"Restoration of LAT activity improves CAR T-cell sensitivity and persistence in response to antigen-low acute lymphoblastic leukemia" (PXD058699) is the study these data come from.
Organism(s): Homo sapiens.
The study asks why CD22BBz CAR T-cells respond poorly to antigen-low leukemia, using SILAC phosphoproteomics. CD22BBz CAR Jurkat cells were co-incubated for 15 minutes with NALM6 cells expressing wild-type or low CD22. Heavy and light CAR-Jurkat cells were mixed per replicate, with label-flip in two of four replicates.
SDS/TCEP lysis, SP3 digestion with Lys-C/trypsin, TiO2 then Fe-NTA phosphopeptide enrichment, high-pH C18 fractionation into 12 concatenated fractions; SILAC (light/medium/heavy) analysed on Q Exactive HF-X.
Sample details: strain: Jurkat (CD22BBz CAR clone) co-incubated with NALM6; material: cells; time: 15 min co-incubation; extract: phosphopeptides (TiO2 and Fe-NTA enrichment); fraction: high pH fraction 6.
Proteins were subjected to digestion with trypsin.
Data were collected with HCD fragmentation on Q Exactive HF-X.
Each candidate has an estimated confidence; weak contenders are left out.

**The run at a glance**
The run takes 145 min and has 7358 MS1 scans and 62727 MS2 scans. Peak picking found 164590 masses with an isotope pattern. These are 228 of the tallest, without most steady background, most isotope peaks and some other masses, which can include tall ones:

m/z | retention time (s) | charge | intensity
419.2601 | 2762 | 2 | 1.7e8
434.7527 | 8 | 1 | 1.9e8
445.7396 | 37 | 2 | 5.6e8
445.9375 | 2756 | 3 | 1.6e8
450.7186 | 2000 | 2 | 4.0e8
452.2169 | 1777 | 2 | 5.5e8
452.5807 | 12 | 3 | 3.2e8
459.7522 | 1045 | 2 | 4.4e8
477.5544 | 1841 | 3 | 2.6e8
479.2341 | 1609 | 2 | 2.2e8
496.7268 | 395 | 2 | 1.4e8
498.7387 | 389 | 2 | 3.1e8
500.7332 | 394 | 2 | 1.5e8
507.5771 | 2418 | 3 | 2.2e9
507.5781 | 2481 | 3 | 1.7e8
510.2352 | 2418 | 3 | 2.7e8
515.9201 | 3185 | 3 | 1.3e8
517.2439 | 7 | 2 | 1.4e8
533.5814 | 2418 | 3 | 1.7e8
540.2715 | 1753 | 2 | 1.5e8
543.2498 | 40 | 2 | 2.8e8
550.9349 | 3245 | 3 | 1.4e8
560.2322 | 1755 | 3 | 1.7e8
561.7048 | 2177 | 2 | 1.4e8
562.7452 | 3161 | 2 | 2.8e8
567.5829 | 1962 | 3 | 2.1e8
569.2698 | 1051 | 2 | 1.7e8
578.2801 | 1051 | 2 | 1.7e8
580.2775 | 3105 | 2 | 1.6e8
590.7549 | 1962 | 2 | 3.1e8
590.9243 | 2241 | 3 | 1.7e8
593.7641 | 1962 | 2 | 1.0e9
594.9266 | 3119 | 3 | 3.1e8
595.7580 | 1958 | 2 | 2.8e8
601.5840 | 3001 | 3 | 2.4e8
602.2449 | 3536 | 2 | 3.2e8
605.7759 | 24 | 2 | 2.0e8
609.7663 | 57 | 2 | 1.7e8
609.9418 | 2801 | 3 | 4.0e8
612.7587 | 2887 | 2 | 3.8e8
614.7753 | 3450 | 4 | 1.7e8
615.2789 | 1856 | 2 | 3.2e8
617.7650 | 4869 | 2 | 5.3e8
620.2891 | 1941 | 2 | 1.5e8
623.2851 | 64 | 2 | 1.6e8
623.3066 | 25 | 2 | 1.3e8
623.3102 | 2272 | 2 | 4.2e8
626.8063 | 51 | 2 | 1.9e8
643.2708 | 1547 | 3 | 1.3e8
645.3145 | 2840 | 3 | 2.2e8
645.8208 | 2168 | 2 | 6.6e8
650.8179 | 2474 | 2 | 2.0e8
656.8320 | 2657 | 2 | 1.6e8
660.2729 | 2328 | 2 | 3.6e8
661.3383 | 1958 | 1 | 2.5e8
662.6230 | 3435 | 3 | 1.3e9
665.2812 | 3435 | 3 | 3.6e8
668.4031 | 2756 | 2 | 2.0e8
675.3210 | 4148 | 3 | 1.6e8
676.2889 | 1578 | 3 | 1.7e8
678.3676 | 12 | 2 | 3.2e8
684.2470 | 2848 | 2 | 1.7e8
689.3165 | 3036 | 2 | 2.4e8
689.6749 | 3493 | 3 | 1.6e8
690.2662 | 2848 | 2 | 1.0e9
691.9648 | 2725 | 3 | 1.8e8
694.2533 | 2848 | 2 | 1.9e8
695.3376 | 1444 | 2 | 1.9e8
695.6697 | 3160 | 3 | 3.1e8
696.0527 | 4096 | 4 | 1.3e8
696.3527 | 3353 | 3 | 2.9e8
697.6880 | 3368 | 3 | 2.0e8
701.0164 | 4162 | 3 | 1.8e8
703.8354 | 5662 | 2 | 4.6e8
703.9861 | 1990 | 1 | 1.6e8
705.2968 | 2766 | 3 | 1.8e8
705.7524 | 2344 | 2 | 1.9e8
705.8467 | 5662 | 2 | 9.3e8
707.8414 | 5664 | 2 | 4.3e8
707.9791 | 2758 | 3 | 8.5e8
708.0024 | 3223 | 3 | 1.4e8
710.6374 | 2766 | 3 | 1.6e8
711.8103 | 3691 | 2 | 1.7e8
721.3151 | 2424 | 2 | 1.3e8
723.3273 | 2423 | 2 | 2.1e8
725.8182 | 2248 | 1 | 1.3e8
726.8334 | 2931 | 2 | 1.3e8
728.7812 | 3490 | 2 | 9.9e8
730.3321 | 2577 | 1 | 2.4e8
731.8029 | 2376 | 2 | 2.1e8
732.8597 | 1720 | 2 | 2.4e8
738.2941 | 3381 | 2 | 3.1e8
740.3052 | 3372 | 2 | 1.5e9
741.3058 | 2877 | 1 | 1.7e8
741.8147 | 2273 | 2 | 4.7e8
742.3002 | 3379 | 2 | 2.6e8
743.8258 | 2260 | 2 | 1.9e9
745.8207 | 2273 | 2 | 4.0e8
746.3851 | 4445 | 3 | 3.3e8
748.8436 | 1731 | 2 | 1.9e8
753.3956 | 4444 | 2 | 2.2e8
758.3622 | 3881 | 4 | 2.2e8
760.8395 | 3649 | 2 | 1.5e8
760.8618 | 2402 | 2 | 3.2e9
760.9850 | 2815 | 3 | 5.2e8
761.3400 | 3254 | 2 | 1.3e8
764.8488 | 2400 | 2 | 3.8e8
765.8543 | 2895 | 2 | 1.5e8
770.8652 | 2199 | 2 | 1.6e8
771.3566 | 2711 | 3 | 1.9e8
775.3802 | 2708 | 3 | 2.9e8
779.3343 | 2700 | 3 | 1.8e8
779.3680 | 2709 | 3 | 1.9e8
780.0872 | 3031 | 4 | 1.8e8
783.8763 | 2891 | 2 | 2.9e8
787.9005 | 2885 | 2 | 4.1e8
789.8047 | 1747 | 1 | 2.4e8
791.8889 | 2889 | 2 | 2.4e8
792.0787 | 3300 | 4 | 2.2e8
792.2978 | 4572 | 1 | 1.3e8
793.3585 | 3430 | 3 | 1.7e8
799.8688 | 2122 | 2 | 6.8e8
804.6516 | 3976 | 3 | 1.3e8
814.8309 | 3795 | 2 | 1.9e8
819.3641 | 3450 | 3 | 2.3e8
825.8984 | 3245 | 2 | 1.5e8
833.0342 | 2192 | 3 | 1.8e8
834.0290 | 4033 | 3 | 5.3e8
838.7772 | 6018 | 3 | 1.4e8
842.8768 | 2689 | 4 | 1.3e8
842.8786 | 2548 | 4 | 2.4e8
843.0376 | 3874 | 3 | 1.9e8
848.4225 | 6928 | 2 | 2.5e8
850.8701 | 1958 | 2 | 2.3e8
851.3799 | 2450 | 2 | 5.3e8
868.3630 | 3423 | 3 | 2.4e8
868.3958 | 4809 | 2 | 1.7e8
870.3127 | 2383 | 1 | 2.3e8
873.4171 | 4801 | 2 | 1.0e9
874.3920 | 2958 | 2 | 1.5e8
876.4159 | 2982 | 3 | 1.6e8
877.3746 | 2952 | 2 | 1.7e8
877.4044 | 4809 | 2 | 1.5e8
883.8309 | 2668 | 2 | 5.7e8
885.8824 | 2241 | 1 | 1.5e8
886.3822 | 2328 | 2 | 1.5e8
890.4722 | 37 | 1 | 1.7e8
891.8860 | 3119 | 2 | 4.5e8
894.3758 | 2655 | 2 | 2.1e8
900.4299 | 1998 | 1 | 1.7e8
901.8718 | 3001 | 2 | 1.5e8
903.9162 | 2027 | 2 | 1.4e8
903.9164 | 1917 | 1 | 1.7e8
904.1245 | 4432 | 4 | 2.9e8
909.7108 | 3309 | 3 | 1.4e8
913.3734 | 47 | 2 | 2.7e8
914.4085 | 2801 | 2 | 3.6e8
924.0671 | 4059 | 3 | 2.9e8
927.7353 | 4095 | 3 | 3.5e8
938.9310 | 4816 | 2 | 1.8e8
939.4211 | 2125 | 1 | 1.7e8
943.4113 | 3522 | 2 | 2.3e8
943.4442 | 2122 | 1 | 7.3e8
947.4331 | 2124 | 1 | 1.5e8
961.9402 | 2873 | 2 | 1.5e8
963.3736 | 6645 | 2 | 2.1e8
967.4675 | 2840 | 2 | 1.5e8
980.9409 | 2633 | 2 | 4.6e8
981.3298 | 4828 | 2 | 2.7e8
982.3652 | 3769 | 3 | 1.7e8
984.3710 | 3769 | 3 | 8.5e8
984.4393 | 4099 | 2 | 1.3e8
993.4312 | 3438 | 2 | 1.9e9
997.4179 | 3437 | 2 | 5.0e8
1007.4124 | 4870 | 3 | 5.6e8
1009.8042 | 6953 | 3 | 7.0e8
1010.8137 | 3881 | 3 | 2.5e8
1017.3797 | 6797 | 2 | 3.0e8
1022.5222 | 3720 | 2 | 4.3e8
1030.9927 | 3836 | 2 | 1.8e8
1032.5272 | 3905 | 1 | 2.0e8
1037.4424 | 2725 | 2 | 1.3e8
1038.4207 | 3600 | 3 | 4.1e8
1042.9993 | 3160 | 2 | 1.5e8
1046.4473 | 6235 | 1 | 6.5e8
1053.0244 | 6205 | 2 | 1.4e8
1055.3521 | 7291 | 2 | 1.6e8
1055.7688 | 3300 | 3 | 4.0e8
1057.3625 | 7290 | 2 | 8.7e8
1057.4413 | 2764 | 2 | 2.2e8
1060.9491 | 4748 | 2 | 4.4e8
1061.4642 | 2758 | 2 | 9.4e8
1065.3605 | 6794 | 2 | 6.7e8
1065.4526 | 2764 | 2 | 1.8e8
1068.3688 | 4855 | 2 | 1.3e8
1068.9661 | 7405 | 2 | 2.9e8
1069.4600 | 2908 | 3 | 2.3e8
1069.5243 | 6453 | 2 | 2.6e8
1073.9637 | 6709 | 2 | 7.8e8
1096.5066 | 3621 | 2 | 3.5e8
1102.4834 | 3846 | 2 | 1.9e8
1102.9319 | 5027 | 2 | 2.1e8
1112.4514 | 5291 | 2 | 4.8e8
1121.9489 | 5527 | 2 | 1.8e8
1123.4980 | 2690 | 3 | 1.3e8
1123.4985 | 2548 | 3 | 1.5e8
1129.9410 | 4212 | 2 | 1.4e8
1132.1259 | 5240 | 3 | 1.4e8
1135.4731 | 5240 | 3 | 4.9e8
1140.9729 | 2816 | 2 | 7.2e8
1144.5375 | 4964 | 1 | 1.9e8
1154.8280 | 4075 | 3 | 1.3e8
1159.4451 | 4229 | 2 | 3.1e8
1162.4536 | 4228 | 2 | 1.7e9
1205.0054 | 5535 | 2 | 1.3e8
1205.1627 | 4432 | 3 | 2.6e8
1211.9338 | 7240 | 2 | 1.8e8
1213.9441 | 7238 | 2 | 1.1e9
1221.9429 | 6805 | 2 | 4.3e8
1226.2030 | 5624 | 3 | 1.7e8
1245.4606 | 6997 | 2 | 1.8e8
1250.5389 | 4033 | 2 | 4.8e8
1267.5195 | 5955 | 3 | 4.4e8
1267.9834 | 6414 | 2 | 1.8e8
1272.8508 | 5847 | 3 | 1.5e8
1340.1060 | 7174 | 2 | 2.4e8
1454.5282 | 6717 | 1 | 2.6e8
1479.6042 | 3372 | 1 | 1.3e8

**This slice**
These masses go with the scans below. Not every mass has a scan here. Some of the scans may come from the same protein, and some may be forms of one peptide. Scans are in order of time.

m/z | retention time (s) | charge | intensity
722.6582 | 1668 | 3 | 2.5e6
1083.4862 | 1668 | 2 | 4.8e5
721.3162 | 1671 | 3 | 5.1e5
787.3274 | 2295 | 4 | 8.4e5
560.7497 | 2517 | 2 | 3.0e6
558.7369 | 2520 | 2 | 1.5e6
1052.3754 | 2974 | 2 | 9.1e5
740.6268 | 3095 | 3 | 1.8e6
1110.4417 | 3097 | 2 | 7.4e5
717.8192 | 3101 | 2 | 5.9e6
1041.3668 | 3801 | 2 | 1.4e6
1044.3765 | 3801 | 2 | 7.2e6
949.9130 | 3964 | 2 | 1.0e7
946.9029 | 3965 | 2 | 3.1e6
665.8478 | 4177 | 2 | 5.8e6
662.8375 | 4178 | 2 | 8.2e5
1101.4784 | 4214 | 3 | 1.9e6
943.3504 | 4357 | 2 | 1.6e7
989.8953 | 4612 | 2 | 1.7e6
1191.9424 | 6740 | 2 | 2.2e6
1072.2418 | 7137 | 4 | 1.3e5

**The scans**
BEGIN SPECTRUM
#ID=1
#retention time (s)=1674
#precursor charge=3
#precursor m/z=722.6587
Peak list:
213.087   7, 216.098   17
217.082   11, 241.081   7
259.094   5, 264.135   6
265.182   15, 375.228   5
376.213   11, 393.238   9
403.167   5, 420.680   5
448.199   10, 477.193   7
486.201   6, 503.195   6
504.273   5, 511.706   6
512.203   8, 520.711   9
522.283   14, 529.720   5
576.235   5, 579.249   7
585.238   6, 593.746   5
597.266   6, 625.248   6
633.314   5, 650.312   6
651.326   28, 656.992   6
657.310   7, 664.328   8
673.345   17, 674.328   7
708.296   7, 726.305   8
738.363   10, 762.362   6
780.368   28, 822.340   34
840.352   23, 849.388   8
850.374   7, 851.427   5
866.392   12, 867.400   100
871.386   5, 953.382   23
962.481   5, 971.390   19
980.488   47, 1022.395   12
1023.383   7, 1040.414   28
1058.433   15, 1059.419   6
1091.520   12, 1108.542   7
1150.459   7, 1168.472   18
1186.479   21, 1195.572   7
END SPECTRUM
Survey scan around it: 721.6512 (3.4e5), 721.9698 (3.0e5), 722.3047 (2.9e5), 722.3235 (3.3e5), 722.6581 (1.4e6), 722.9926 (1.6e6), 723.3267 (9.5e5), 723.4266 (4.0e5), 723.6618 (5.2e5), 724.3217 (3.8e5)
Proposed sequence: ETQTHENMSQLSEEEQNK[Label:2H(4)]
Estimated probability: 0.99
Marked peaks: 213.09 = b2-H2O, 216.10 = int. SQ, 217.08 = int. SE, 241.08 = int. EE-H2O, 259.09 = int. EE, 265.18 = y2, 375.23 = y3-H2O, 376.21 = y3-NH3, 393.24 = y3, 420.68 = b7++, 477.19 = b8-H2O++, 486.20 = b8++, 504.27 = y4-H2O, 520.71 = b9-H2O++, 522.28 = y4, 529.72 = b9++, 579.25 = b5-H2O, 585.24 = b10-NH3++, 593.75 = b10++, 597.27 = b5, 633.31 = y5-H2O, 651.33 = y5, 708.30 = b6-H2O, 726.31 = b6, 762.36 = y6-H2O, 780.37 = y6, 822.34 = b7-H2O, 840.35 = b7, 849.39 = y7-H2O, 850.37 = y7-NH3, 867.40 = y7, 953.38 = b8-H2O, 962.48 = y8-H2O, 971.39 = b8, 980.49 = y8, 1040.41 = b9-H2O, 1058.43 = b9, 1091.52 = y9-NH3, 1108.54 = y9, 1168.47 = b10-H2O, 1186.48 = b10, 1195.57 = y10

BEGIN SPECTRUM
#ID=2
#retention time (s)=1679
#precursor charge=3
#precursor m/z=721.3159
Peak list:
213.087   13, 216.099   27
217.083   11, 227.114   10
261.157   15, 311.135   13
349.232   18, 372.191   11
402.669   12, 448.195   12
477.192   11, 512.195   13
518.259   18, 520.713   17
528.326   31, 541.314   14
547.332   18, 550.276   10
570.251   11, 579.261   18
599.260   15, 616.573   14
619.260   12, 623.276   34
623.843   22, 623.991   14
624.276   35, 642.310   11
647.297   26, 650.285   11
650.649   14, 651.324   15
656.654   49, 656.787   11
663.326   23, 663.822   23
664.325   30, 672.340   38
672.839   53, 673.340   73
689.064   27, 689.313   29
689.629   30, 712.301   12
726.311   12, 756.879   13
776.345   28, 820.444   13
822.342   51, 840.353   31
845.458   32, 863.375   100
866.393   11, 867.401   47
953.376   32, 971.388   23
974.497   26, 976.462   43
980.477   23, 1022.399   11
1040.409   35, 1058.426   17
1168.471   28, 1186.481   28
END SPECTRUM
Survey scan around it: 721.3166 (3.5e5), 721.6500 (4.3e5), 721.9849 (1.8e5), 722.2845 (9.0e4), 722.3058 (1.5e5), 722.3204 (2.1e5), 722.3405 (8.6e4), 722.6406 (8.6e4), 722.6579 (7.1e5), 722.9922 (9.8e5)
Relative to scan 1, this peptide measures about 4.03 Da lighter. Recurring here: scan 1's b6, b7, b8, b9 and b10. Moved by the same mass: that scan's y2 to 261.16, y4 to 518.26, y5 to 647.30, y6 to 776.35, y7 to 863.38.
Proposed sequence: ETQTHENMSQLSEEEQNK
Estimated probability: 0.99
Marked peaks: 213.09 = b2-H2O, 261.16 = y2, 372.19 = y3-NH3, 477.19 = b8-H2O++, 512.20 = int. HENM, 518.26 = y4, 520.71 = b9-H2O++, 579.26 = b5-H2O, 647.30 = y5, 650.29 = b11++, 726.31 = b6, 776.35 = y6, 822.34 = b7-H2O, 840.35 = b7, 863.38 = y7, 953.38 = b8-H2O, 971.39 = b8, 976.46 = y8, 1040.41 = b9-H2O, 1058.43 = b9, 1168.47 = b10-H2O, 1186.48 = b10

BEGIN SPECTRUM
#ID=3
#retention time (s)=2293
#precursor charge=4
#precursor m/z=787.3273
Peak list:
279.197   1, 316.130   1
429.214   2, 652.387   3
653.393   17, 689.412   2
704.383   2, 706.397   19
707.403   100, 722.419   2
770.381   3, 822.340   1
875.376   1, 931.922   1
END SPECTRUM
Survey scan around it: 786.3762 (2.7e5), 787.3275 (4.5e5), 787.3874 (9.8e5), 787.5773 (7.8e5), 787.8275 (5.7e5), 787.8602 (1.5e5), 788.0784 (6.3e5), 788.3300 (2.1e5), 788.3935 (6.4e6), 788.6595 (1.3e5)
Proposed sequence: ETQTHENMSQLSEEEQNK[Label:2H(4)]DYQDC[Carbamidomethyl]S[Phospho]K[Label:2H(4)]
Estimated probability: 0.35
Lower-ranked matches: ETQTHENMSQLS[Phospho]EEEQNK[Label:2H(4)]DYQDC[Carbamidomethyl]SK[Label:2H(4)] - 0.20; other - 0.45
Marked peaks (top candidate): 822.34 = b7-H2O, 875.38 = y14-H3PO4++, 931.92 = y15-H3PO4++

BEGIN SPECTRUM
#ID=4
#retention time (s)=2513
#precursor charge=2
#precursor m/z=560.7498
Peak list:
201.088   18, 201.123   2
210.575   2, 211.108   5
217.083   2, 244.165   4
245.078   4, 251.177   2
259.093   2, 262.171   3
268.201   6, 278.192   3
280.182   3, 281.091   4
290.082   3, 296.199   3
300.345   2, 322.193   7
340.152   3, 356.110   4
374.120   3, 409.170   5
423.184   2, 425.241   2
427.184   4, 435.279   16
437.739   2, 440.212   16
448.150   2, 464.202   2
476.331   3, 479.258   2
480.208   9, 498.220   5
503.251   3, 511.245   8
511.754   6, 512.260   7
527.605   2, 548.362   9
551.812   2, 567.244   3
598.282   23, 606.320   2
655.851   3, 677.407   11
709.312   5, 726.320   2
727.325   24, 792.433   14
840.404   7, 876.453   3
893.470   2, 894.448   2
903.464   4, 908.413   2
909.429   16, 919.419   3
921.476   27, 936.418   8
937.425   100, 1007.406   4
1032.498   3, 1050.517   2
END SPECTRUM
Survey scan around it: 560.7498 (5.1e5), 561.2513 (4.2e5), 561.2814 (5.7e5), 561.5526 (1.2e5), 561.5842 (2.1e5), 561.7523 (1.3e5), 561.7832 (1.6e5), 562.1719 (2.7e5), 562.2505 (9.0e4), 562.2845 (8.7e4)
Proposed sequence: IS[Phospho]IESAC[Carbamidomethyl]EK[Label:2H(4)]
Estimated probability: 0.99
Marked peaks: 262.17 = y2-H2O, 280.18 = y2, 281.09 = b2, 296.20 = b3-H3PO4, 423.18 = y3-NH3, 425.24 = b4-H3PO4, 440.21 = y3, 448.15 = int. ESAC[Carbamidomethyl], 511.25 = y4, 598.28 = y5, 709.31 = y6-H2O, 727.33 = y6, 840.40 = y7, 909.43 = y8-H3PO4, 1007.41 = y8

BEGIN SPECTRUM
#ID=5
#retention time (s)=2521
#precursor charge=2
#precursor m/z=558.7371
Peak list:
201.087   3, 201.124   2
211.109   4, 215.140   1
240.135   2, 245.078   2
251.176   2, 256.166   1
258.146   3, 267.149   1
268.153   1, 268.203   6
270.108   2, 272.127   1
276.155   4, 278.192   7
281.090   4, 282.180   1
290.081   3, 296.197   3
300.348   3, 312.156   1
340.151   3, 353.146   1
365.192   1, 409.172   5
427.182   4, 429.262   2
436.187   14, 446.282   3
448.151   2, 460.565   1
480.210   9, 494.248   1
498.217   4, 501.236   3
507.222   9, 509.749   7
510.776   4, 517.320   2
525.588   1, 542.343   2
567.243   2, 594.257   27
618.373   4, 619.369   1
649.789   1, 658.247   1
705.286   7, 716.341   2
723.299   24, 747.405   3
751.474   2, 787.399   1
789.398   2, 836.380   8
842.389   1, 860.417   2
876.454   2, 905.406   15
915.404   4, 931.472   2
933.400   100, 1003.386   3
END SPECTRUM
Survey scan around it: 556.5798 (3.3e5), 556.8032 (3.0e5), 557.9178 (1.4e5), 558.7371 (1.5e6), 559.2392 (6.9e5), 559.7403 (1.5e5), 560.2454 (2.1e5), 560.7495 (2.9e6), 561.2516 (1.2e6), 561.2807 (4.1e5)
Relative to scan 4, this peptide measures about 4.03 Da lighter. Shared peaks include scan 4's b2. Shifted by that mass: that scan's y2 to 276.16, y3 to 436.19, y4 to 507.22, y5 to 594.26, y6 to 723.30.
Proposed sequence: IS[Phospho]IESAC[Carbamidomethyl]EK
Estimated probability: 0.99
Marked peaks: 258.15 = y2-H2O, 276.16 = y2, 281.09 = b2, 296.20 = b3-H3PO4, 353.15 = y6-H2O++, 436.19 = y3, 448.15 = int. ESAC[Carbamidomethyl], 507.22 = y4, 509.75 = p-H3PO4++, 594.26 = y5, 705.29 = y6-H2O, 723.30 = y6, 836.38 = y7, 905.41 = y8-H3PO4, 1003.39 = y8

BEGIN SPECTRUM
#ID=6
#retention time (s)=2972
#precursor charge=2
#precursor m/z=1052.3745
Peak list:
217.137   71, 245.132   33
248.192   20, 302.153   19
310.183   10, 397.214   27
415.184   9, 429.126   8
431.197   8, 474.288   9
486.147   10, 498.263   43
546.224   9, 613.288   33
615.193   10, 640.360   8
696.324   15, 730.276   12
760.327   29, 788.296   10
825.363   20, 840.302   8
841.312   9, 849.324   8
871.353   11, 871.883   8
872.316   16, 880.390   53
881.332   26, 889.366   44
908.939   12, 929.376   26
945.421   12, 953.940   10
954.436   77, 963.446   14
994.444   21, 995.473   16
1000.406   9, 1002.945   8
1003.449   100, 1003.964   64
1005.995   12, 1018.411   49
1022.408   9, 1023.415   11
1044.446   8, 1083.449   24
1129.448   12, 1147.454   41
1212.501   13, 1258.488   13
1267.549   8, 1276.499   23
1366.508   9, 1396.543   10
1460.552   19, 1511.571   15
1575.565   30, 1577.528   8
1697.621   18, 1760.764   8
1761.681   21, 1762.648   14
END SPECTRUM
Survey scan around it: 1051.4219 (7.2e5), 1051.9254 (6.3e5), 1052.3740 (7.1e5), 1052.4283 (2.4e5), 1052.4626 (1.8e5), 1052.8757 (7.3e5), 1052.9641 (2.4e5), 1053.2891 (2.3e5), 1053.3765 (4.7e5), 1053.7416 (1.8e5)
Proposed sequence: MLGEDS[Phospho]DEEEEM[Oxidation]DTSER[Label:13C(6)]
Estimated probability: 0.99
Marked peaks: 217.14 = a2, 245.13 = b2, 302.15 = b3, 310.18 = y2, 397.21 = y3, 415.18 = int. LGED, 431.20 = b4, 498.26 = y4, 546.22 = b5, 613.29 = y5, 696.32 = y6-CH4SO, 730.28 = b7-H3PO4, 760.33 = y6, 788.30 = y13-H3PO4++, 871.35 = y7-H2O, 889.37 = y7, 1000.41 = y8-H2O, 1018.41 = y8, 1083.45 = y9-CH4SO, 1129.45 = y9-H2O, 1147.45 = y9, 1212.50 = y10-CH4SO, 1258.49 = y10-H2O, 1276.50 = y10, 1460.55 = y12-H3PO4, 1575.57 = y13-H3PO4

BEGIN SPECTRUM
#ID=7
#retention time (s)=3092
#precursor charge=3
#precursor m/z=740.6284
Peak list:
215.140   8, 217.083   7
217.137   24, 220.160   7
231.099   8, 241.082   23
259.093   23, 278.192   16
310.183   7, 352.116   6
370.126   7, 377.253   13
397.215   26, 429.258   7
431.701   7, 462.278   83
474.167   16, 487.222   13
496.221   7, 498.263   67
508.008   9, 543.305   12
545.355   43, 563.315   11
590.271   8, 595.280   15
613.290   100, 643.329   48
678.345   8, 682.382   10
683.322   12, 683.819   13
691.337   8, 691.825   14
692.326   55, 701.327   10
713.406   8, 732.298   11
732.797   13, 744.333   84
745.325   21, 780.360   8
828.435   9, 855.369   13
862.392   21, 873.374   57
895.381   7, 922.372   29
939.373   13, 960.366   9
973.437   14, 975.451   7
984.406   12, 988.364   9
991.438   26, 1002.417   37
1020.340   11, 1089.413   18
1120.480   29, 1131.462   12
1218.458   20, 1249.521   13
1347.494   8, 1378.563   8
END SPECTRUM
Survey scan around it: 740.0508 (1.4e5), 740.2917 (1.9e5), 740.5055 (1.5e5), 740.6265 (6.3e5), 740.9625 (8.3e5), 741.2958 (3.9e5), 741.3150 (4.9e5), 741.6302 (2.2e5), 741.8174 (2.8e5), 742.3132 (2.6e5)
Against scan 6, the neutral mass is about 116.13 Da heavier. Shared peaks include scan 6's y2, y3, y4 and y5.
Proposed sequence: K[Label:2H(4)]MLGEDS[Phospho]DEEEEMDTSER[Label:13C(6)]
Estimated probability: 0.99
Marked peaks: 217.08 = int. DT, 231.10 = int. EE-CO, 241.08 = int. EE-H2O, 259.09 = int. EE, 310.18 = y2, 377.25 = b3, 397.22 = y3, 431.70 = b8-H3PO4++, 496.22 = b9-H3PO4++, 498.26 = y4, 563.32 = b5, 595.28 = y5-H2O, 613.29 = y5, 678.35 = b6, 744.33 = y6, 855.37 = y7-H2O, 862.39 = b8-H3PO4, 873.37 = y7, 960.37 = b8, 984.41 = y8-H2O, 991.44 = b9-H3PO4, 1002.42 = y8, 1089.41 = b9, 1120.48 = b10-H3PO4, 1131.46 = y9, 1218.46 = b10, 1249.52 = b11-H3PO4, 1347.49 = b11, 1378.56 = b12-H3PO4

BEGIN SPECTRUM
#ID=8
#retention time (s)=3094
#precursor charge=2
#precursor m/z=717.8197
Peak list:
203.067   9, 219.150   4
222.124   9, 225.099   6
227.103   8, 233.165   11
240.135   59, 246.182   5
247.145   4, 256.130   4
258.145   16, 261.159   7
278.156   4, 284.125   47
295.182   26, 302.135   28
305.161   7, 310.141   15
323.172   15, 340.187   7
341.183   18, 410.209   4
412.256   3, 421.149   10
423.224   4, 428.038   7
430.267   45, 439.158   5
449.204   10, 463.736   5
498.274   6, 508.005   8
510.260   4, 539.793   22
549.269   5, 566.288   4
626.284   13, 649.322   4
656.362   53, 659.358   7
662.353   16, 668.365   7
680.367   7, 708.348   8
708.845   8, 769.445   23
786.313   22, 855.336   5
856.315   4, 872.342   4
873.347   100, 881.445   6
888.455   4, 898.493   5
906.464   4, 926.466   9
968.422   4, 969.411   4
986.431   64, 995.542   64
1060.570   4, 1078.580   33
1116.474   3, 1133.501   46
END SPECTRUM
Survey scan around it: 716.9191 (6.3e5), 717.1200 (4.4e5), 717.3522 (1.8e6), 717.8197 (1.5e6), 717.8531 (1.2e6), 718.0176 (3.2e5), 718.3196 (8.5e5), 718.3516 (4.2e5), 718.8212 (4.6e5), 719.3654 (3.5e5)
Proposed sequence: DSVFLSC[Carbamidomethyl]SEDNR[Label:13C(6)]
Estimated probability: 0.99
Marked peaks: 203.07 = b2, 219.15 = int. VF-CO, 233.17 = int. FL-CO, 247.15 = int. VF, 261.16 = int. FL, 278.16 = y2-NH3, 284.13 = b3-H2O, 295.18 = y2, 302.14 = b3, 410.21 = y3, 449.20 = b4, 626.28 = y5, 649.32 = b6, 786.31 = y6, 855.34 = y7-H2O, 856.32 = y7-NH3, 873.35 = y7, 968.42 = y8-H2O, 969.41 = y8-NH3, 986.43 = y8, 1116.47 = y9-NH3, 1133.50 = y9

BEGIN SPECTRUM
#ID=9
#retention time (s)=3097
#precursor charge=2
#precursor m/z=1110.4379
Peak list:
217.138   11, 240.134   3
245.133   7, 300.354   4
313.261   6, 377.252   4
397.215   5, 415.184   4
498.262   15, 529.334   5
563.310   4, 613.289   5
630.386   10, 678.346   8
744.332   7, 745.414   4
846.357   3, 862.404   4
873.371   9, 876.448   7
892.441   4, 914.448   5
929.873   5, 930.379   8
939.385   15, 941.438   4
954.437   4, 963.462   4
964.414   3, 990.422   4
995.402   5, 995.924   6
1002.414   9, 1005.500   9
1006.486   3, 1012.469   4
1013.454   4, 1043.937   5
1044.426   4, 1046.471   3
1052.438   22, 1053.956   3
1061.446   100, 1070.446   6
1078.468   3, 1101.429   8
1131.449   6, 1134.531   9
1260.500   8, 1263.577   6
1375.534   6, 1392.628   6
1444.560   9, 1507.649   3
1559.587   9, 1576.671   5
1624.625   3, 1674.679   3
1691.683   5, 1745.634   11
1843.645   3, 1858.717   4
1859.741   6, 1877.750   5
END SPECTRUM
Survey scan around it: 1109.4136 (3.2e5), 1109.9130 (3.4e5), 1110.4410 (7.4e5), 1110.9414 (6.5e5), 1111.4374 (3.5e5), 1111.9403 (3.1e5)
The same neutral mass as scan 7, in a different charge state and at about the same time. Shared peaks include that scan's b6, y3, y4, y5, y6, y7, y8 and y9.
Proposed sequence: K[Label:2H(4)]MLGEDS[Phospho]DEEEEMDTSER[Label:13C(6)]
Estimated probability: 0.99
Marked peaks: 217.14 = int. ML-CO, 245.13 = int. ML, 377.25 = b3, 397.22 = y3, 415.18 = int. LGED, 498.26 = y4, 563.31 = b5, 613.29 = y5, 678.35 = b6, 744.33 = y6, 862.40 = b8-H3PO4, 873.37 = y7, 929.87 = y16-H3PO4++, 930.38 = y16-H3PO4++ iso1, 995.40 = y17-H3PO4++, 1002.41 = y8, 1061.45 = p-H3PO4++, 1101.43 = p-H2O++, 1131.45 = y9, 1260.50 = y10, 1375.53 = y11, 1444.56 = y12-H3PO4, 1559.59 = y13-H3PO4, 1624.63 = b14-H3PO4, 1745.63 = y15-H3PO4, 1843.65 = y15, 1858.72 = y16-H3PO4

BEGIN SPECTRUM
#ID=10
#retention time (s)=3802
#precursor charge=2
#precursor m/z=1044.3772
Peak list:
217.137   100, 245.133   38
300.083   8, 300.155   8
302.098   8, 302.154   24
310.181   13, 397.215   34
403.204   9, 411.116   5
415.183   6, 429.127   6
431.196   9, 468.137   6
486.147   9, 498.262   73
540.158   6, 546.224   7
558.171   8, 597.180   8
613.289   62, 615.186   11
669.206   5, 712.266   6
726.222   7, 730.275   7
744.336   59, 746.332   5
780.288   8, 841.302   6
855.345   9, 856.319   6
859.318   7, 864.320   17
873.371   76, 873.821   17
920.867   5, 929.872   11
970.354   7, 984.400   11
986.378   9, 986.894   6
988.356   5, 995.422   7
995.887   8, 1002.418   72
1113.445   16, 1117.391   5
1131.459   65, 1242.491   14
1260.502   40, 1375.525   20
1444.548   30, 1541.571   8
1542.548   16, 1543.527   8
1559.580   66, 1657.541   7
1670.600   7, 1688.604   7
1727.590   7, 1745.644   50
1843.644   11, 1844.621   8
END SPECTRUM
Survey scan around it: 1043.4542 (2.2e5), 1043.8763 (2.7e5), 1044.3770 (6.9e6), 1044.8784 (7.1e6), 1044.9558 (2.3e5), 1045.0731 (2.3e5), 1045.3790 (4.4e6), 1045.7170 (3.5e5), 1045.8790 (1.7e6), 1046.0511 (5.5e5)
Relative to scan 6, this peptide measures about 15.99 Da lighter. Recurring here: that scan's b2, b3, b4, b5, y2, y3, y4 and y5. Moved by the same mass: that scan's y6 to 744.34, y7 to 873.37, y8 to 1002.42, y9 to 1131.46, y10 to 1260.50.
Proposed sequence: MLGEDS[Phospho]DEEEEMDTSER[Label:13C(6)]
Estimated probability: 0.99
Marked peaks: 217.14 = a2, 245.13 = b2, 300.16 = int. LGE, 302.10 = int. GED, 302.15 = b3, 310.18 = y2, 397.22 = y3, 403.20 = a4, 415.18 = int. LGED, 431.20 = b4, 498.26 = y4, 546.22 = b5, 613.29 = y5, 730.28 = b7-H3PO4, 744.34 = y6, 780.29 = y13-H3PO4++, 859.32 = b8-H3PO4, 873.37 = y7, 929.87 = y16-H3PO4++, 984.40 = y8-H2O, 988.36 = b9-H3PO4, 1002.42 = y8, 1113.45 = y9-H2O, 1117.39 = b10-H3PO4, 1131.46 = y9, 1242.49 = y10-H2O, 1260.50 = y10, 1375.53 = y11, 1444.55 = y12-H3PO4, 1559.58 = y13-H3PO4, 1657.54 = y13, 1688.60 = y14-H3PO4, 1745.64 = y15-H3PO4

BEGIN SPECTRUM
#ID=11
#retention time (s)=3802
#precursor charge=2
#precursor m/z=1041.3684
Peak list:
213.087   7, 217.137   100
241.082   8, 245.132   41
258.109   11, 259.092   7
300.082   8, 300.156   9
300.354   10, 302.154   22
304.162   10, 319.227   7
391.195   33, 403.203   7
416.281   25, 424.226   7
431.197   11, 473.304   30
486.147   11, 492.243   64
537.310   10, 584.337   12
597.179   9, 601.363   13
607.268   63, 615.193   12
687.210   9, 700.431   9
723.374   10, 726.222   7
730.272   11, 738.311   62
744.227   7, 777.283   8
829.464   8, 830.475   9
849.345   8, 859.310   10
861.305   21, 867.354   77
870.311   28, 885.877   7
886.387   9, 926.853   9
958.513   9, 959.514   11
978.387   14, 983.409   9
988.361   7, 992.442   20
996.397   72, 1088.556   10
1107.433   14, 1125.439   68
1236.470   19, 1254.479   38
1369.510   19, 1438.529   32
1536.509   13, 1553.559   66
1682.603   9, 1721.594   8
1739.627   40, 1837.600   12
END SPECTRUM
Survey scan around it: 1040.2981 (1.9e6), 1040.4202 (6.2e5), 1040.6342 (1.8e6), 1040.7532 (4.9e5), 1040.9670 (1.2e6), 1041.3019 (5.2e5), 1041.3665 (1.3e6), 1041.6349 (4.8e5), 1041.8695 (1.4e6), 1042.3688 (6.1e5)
Against scan 10, the neutral mass is about 6.02 Da lighter. The peaks in common include that scan's b2, b3 and b4. Moved by the same mass: scan 10's y2 to 304.16, y3 to 391.20, y4 to 492.24, y5 to 607.27, y6 to 738.31.
Proposed sequence: MLGEDS[Phospho]DEEEEMDTSER
Estimated probability: 0.99
Marked peaks: 217.14 = a2, 241.08 = int. EE-H2O, 245.13 = b2, 259.09 = int. EE, 300.16 = int. LGE, 302.15 = b3, 304.16 = y2, 391.20 = y3, 403.20 = a4, 431.20 = b4, 492.24 = y4, 607.27 = y5, 730.27 = b7-H3PO4, 738.31 = y6, 777.28 = y13-H3PO4++, 849.35 = y7-H2O, 859.31 = b8-H3PO4, 867.35 = y7, 870.31 = y15-H3PO4++, 926.85 = y16-H3PO4++, 978.39 = y8-H2O, 988.36 = b9-H3PO4, 996.40 = y8, 1107.43 = y9-H2O, 1125.44 = y9, 1236.47 = y10-H2O, 1254.48 = y10, 1369.51 = y11, 1438.53 = y12-H3PO4, 1536.51 = y12, 1553.56 = y13-H3PO4, 1682.60 = y14-H3PO4, 1739.63 = y15-H3PO4, 1837.60 = y15

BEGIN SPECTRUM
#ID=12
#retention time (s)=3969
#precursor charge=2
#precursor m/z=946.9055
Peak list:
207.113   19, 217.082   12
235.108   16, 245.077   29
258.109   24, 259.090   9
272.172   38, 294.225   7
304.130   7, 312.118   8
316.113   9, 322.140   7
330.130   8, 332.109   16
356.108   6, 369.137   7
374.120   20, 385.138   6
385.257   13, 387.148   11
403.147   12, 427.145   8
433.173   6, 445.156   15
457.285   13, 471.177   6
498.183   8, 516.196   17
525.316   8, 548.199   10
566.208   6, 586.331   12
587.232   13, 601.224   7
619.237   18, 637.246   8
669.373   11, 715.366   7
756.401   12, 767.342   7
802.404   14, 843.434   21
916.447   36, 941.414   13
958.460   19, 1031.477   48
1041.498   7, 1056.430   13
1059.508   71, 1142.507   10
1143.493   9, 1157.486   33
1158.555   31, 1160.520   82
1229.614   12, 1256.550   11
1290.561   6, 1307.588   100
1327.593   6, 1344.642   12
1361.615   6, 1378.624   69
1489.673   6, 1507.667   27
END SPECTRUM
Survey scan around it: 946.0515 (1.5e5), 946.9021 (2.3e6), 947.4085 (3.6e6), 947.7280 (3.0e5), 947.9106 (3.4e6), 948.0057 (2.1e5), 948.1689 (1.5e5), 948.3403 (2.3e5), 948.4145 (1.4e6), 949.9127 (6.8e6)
Proposed sequence: SFSEDAVTDSSGSGT[Phospho]LPR
Estimated probability: 0.75
Lower-ranked matches: SFSEDAVTDSSGS[Phospho]GTLPR - 0.25
Marked peaks (top candidate): 207.11 = a2, 235.11 = b2, 272.17 = y2, 304.13 = b3-H2O, 316.11 = int. EDA, 322.14 = b3, 332.11 = int. SED, 385.26 = y3, 403.15 = int. SEDA, 433.17 = b4-H2O, 525.32 = y5-H3PO4, 548.20 = b5-H2O, 566.21 = b5, 619.24 = b6-H2O, 637.25 = b6, 669.37 = y7-H3PO4, 756.40 = y8-H3PO4, 767.34 = y7, 843.43 = y9-H3PO4, 941.41 = y9, 958.46 = y10-H3PO4, 1056.43 = y10, 1059.51 = y11-H3PO4, 1157.49 = y11, 1229.61 = y13-H3PO4, 1256.55 = y12, 1327.59 = y13, 1344.64 = y14-H3PO4

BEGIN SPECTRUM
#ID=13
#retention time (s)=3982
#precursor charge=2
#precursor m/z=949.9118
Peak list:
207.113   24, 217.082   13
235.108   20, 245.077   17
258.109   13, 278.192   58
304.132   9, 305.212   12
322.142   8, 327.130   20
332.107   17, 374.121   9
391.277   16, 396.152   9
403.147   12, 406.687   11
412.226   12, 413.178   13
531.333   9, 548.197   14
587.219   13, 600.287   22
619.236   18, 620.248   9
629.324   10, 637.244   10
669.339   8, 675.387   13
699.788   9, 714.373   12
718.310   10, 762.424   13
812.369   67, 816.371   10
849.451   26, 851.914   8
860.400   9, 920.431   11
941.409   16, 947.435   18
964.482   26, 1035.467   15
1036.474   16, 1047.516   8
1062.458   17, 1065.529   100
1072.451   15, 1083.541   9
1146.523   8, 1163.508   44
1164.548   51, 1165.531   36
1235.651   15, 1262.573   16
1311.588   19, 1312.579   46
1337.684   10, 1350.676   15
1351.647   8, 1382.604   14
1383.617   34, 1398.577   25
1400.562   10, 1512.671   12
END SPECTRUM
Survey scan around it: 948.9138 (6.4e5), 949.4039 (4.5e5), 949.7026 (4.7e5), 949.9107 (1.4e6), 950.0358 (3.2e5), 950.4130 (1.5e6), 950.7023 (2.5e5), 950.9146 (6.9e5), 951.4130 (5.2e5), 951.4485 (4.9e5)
Proposed sequence: SFSEDAVTDSSGSGT[Phospho]LPR[Label:13C(6)]
Estimated probability: 0.80
Lower-ranked matches: SFSEDAVTDSSGS[Phospho]GTLPR[Label:13C(6)] - 0.15
Marked peaks (top candidate): 207.11 = a2, 217.08 = int. SE, 235.11 = b2, 245.08 = int. ED, 278.19 = y2, 304.13 = b3-H2O, 322.14 = b3, 332.11 = int. SED, 391.28 = y3, 403.15 = int. SEDA, 531.33 = y5-H3PO4, 548.20 = b5-H2O, 619.24 = b6-H2O, 637.24 = b6, 675.39 = y7-H3PO4, 718.31 = b7-H2O, 762.42 = y8-H3PO4, 849.45 = y9-H3PO4, 860.40 = y8, 941.41 = p-NH3++, 947.44 = y9, 964.48 = y10-H3PO4, 1062.46 = y10, 1065.53 = y11-H3PO4, 1163.51 = y11, 1262.57 = y12, 1350.68 = y14-H3PO4

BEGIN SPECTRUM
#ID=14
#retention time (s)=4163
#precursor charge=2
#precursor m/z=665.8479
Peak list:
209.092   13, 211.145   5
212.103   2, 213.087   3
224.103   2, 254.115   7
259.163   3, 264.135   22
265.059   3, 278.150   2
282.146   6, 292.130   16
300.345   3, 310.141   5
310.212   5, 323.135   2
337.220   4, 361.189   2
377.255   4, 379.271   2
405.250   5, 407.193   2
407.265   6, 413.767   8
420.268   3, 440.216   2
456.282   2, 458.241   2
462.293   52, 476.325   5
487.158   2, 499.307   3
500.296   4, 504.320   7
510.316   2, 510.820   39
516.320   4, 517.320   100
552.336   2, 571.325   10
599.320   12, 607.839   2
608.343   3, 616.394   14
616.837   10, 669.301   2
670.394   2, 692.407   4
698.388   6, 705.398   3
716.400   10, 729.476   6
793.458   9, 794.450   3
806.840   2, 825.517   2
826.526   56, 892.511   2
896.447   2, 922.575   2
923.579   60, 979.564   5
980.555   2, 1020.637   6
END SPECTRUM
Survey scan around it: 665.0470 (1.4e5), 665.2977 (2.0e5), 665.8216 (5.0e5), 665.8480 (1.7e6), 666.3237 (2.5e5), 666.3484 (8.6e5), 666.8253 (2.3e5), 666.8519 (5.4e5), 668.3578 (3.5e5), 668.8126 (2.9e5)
Proposed sequence: ET[Phospho]PPPLVPPAAR[Label:13C(6)]
Estimated probability: 0.99
Marked peaks: 211.15 = int. PL, 213.09 = b2-H3PO4, 310.14 = b3-H3PO4, 310.21 = int. PLV, 405.25 = y8-NH3++, 407.19 = b4-H3PO4, 407.27 = int. PPLV, 413.77 = y8++, 420.27 = y4, 462.29 = y9++, 487.16 = b4-H2O, 500.30 = y5-NH3, 504.32 = int. PPPLV, 510.82 = y10++, 517.32 = y5, 552.34 = y11-H3PO4++, 616.39 = y6, 716.40 = b7-H3PO4, 729.48 = y7, 826.53 = y8, 923.58 = y9, 1020.64 = y10

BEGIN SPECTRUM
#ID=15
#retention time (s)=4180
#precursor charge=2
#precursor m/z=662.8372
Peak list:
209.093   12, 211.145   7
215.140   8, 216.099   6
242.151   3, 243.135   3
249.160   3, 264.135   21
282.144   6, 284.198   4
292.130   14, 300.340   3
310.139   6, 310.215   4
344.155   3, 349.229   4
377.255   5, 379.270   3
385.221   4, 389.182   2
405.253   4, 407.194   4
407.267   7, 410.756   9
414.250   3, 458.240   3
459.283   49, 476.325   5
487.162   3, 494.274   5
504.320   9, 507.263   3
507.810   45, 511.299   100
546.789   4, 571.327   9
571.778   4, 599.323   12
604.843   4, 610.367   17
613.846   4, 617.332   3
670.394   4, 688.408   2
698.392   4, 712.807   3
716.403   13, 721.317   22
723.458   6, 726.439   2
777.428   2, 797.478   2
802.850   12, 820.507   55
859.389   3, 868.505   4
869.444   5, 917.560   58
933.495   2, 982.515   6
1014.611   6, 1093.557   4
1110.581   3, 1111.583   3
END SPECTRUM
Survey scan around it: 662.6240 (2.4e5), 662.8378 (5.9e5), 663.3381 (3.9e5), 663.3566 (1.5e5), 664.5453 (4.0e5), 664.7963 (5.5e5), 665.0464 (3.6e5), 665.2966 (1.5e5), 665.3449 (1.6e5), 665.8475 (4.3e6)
Compared with scan 14, the neutral mass is about 6.02 Da lighter. Shifted by that mass: that scan's y4 to 414.25, y5 to 511.30, y6 to 610.37, y7 to 723.46, y8 to 820.51.
Proposed sequence: ET[Phospho]PPPLVPPAAR
Estimated probability: 0.99
Marked peaks: 211.15 = int. PL, 310.14 = b3-H3PO4, 310.22 = int. PLV, 405.25 = int. PPPL, 407.19 = b4-H3PO4, 407.27 = int. PPLV, 410.76 = y8++, 414.25 = y4, 459.28 = y9++, 487.16 = b4-H2O, 494.27 = y5-NH3, 504.32 = int. PPPLV, 507.81 = y10++, 511.30 = y5, 610.37 = y6, 613.85 = p-H3PO4++, 617.33 = b6-H3PO4, 716.40 = b7-H3PO4, 723.46 = y7, 820.51 = y8, 917.56 = y9, 1014.61 = y10

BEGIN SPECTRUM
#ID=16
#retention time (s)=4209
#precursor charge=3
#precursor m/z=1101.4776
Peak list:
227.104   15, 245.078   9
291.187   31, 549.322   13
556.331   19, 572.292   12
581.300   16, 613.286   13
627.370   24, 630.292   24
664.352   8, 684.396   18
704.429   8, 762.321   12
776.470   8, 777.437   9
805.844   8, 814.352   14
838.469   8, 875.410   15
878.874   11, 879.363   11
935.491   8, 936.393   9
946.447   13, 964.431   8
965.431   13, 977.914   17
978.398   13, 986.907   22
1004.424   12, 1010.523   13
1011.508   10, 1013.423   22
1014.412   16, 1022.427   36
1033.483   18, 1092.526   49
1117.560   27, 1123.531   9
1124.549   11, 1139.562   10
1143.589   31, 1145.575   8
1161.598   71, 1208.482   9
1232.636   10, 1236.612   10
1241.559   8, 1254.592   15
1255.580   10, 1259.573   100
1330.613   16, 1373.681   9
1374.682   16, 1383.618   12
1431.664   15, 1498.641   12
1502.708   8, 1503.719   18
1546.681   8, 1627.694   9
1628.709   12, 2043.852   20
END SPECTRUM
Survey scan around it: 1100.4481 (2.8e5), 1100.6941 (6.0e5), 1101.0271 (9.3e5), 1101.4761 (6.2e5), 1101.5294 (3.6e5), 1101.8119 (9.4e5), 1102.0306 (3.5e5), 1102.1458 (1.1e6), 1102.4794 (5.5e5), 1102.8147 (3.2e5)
Proposed sequence: GAR[Label:13C(6)]PPAAGPGGDEDEDEEDTAPESALDTS[Phospho]LDK[Label:2H(4)]
Estimated probability: 0.70
Lower-ranked matches: GAR[Label:13C(6)]PPAAGPGGDEDEDEEDTAPESALDT[Phospho]SLDK[Label:2H(4)] - 0.30
Marked peaks (top candidate): 227.10 = int. PE, 245.08 = int. DE, 291.19 = b3, 549.32 = y5-H3PO4, 556.33 = b6, 581.30 = y11-H3PO4++, 613.29 = int. PESALD, 627.37 = b7, 630.29 = y11++, 664.35 = y6-H3PO4, 684.40 = b8, 762.32 = y6, 777.44 = y7-H3PO4, 805.84 = b17-NH3++, 814.35 = b17++, 838.47 = b10, 875.41 = y7, 878.87 = b18++, 935.49 = y9-H3PO4, 936.39 = b19++, 946.45 = y8, 977.91 = b20-H2O++, 978.40 = b20-NH3++, 986.91 = b20++, 1010.52 = b12, 1013.42 = b21-H2O++, 1022.43 = b21++, 1033.48 = y9, 1139.56 = b13, 1161.60 = y11-H3PO4, 1232.64 = y12-H3PO4, 1241.56 = y11-H2O, 1254.59 = b14, 1259.57 = y11, 1330.61 = y12, 1383.62 = b15, 1431.66 = y13, 1498.64 = b16, 1546.68 = y14, 1627.69 = b17, 1628.71 = b17 iso1, 2043.85 = b21

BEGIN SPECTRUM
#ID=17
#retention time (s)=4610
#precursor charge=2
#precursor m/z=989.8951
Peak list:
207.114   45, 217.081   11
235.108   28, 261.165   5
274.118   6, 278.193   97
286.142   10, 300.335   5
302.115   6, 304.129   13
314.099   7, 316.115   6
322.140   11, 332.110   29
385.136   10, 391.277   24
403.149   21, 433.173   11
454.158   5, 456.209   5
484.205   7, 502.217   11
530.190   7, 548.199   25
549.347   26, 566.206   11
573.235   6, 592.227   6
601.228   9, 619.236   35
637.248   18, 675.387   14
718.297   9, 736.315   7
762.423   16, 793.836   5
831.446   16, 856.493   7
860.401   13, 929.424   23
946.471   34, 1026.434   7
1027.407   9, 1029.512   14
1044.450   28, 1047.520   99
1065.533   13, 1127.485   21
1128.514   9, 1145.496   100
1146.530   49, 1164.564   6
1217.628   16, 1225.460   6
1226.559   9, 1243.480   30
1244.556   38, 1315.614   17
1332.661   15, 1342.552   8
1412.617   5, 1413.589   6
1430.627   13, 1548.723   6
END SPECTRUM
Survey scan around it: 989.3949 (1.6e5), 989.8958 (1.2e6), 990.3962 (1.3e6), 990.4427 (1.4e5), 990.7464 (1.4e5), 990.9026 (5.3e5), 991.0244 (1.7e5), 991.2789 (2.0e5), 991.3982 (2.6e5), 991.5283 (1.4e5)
Proposed sequence: SFSEDAVTDS[Phospho]SGS[Phospho]GTLPR[Label:13C(6)]
Estimated probability: 0.95
Marked peaks: 207.11 = a2, 217.08 = int. SE, 235.11 = b2, 261.17 = y2-NH3, 278.19 = y2, 286.14 = int. DAV, 304.13 = b3-H2O, 314.10 = int. SED-H2O, 316.12 = int. EDA, 322.14 = b3, 332.11 = int. SED, 391.28 = y3, 403.15 = int. SEDA, 433.17 = b4-H2O, 548.20 = b5-H2O, 549.35 = y5, 566.21 = b5, 619.24 = b6-H2O, 637.25 = b6, 675.39 = y7-H3PO4, 718.30 = b7-H2O, 736.32 = b7, 762.42 = y8-H3PO4, 860.40 = y8, 929.42 = y9-H3PO4, 1027.41 = y9, 1044.45 = y10-H3PO4, 1145.50 = y11-H3PO4, 1225.46 = y11-H2O, 1243.48 = y11, 1244.56 = y12-H3PO4, 1315.61 = y13-H3PO4, 1342.55 = y12, 1413.59 = y13, 1430.63 = y14-H3PO4

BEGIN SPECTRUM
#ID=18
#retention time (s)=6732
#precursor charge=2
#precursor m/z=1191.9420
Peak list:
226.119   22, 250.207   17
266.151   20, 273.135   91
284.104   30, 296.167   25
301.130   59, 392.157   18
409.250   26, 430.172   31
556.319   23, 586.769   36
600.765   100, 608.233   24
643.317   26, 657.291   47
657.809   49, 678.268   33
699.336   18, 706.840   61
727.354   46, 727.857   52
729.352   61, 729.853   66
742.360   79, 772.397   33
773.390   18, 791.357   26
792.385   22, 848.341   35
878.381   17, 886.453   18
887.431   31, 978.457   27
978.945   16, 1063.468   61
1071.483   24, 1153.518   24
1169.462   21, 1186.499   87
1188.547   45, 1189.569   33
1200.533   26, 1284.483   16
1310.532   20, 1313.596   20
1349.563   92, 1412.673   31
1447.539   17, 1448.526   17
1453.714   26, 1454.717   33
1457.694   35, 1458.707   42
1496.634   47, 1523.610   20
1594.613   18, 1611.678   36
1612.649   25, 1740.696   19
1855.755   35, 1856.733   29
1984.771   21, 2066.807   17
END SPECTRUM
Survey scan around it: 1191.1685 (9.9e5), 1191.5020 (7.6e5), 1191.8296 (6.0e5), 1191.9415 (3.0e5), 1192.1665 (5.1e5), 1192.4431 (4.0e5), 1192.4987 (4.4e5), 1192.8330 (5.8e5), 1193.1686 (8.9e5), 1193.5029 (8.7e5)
Proposed sequence: NWEDEDFYDS[Phospho]DDDTFLDR[Label:13C(6)]
Estimated probability: 0.99
Marked peaks: 273.14 = a2, 284.10 = b2-NH3, 296.17 = y2, 301.13 = b2, 409.25 = y3, 430.17 = b3, 556.32 = y4, 772.40 = y6, 887.43 = y7, 1071.48 = y9-H3PO4, 1169.46 = y9, 1186.50 = y10-H3PO4, 1284.48 = y10, 1349.56 = y11-H3PO4, 1447.54 = y11, 1496.63 = y12-H3PO4, 1594.61 = y12, 1611.68 = y13-H3PO4, 1740.70 = y14-H3PO4, 1855.76 = y15-H3PO4, 1984.77 = y16-H3PO4

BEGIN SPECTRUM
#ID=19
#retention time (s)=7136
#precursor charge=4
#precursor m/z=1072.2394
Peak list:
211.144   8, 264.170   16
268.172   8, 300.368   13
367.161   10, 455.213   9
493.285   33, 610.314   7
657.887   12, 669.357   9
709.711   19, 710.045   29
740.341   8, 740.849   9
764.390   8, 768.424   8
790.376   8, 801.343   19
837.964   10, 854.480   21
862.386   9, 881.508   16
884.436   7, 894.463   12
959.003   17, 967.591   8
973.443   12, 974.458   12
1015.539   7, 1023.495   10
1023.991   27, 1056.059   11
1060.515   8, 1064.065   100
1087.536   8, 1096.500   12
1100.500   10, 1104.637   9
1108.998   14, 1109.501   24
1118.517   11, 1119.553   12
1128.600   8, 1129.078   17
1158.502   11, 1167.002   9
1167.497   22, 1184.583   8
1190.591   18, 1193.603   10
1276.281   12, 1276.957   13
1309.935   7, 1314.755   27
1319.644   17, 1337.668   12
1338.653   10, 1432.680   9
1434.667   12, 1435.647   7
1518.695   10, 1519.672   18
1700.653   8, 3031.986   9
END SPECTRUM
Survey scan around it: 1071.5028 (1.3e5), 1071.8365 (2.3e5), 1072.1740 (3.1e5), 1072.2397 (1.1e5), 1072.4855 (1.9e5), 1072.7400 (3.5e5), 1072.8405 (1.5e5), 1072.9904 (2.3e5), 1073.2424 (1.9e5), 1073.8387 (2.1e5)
Proposed sequence: MK[Label:2H(4)]PPSSIQTSEFDS[Phospho]S[Phospho]DEEPIEDEQTPIHISWLSLSR[Label:13C(6)]
Estimated probability: 0.15
Lower-ranked matches: MK[Label:2H(4)]PPSS[Phospho]IQTS[Phospho]EFDSSDEEPIEDEQTPIHISWLSLSR[Label:13C(6)] - 0.10; MK[Label:2H(4)]PPS[Phospho]SIQTS[Phospho]EFDSSDEEPIEDEQTPIHISWLSLSR[Label:13C(6)] - 0.10; MK[Label:2H(4)]PPS[Phospho]S[Phospho]IQTSEFDSSDEEPIEDEQTPIHISWLSLSR[Label:13C(6)] - 0.05; other - 0.60
Marked peaks (top candidate): 264.17 = b2, 268.17 = y2, 455.21 = int. PIED, 657.89 = y11++, 709.71 = y18+++, 710.05 = y18+++ iso1, 801.34 = b14-H2O++, 854.48 = y7, 894.46 = y15++, 959.00 = y16++, 1015.54 = y17++, 1064.07 = y18++, 1104.64 = y9, 1128.60 = y19++, 1184.58 = y20-NH3++, 1190.59 = b11, 1314.76 = y11, 1319.64 = b12-H2O, 1337.67 = b12, 1434.67 = b13-H2O, 1435.65 = b13-NH3

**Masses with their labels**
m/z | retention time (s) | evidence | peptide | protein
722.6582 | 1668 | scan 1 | ETQTHENMSQLSEEEQNK[Label:2H(4)] | SLC4A1AP
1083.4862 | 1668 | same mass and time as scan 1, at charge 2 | ETQTHENMSQLSEEEQNK[Label:2H(4)] | SLC4A1AP
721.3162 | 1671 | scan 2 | ETQTHENMSQLSEEEQNK | SLC4A1AP
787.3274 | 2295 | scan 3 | ETQTHENMSQLSEEEQNK[Label:2H(4)]DYQDC[Carbamidomethyl]S[Phospho]K[Label:2H(4)] (only a guess) | SLC4A1AP, if the peptide is right
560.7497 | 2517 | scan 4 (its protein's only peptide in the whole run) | IS[Phospho]IESAC[Carbamidomethyl]EK[Label:2H(4)] | MED17 (rests on one peptide)
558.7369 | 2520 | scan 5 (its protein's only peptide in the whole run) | IS[Phospho]IESAC[Carbamidomethyl]EK | MED17 (rests on one peptide)
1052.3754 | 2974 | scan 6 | MLGEDS[Phospho]DEEEEM[Oxidation]DTSER[Label:13C(6)] | SLC4A1AP
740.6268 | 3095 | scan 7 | K[Label:2H(4)]MLGEDS[Phospho]DEEEEMDTSER[Label:13C(6)] | SLC4A1AP
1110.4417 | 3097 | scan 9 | K[Label:2H(4)]MLGEDS[Phospho]DEEEEMDTSER[Label:13C(6)] | SLC4A1AP
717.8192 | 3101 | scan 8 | DSVFLSC[Carbamidomethyl]SEDNR[Label:13C(6)] | WDR77
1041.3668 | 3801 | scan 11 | MLGEDS[Phospho]DEEEEMDTSER | SLC4A1AP
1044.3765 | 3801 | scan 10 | MLGEDS[Phospho]DEEEEMDTSER[Label:13C(6)] | SLC4A1AP
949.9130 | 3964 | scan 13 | SFSEDAVTDSSGSGT[Phospho]LPR[Label:13C(6)] (site uncertain) | INF2
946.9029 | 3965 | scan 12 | SFSEDAVTDSSGSGT[Phospho]LPR (site uncertain) | INF2
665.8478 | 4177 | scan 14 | ET[Phospho]PPPLVPPAAR[Label:13C(6)] | WDR77
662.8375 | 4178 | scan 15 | ET[Phospho]PPPLVPPAAR | WDR77
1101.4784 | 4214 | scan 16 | GAR[Label:13C(6)]PPAAGPGGDEDEDEEDTAPESALDTS[Phospho]LDK[Label:2H(4)] (site uncertain) | INF2
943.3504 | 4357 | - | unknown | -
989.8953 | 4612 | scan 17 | SFSEDAVTDS[Phospho]SGS[Phospho]GTLPR[Label:13C(6)] | INF2
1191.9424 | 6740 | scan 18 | NWEDEDFYDS[Phospho]DDDTFLDR[Label:13C(6)] | SLC4A1AP
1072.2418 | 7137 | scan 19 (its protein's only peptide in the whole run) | MK[Label:2H(4)]PPSSIQTSEFDS[Phospho]S[Phospho]DEEPIEDEQTPIHISWLSLSR[Label:13C(6)] (only a guess) | CDKN3, if the peptide is right (rests on one peptide)

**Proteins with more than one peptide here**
- Scans 1, 2, 6, 7, 9, 10, 11 and 18: 4 peptides of Kanadaptin (SLC4A1AP, Q9BWU0). These scans cover residues 252-269, 403-420 and 647-664 of its 742 residues. Scan 3 may belong here too.
- Scans 8, 14 and 15: 2 peptides of Methylosome protein WDR77 (WDR77, Q9BQA1). These scans cover residues 4-15 and 180-191 of its 342 residues.
- Scans 12, 13, 16 and 17: 2 peptides of Inverted formin-2 (INF2, Q27J81). These scans cover residues 1160-1209 of its 1249 residues.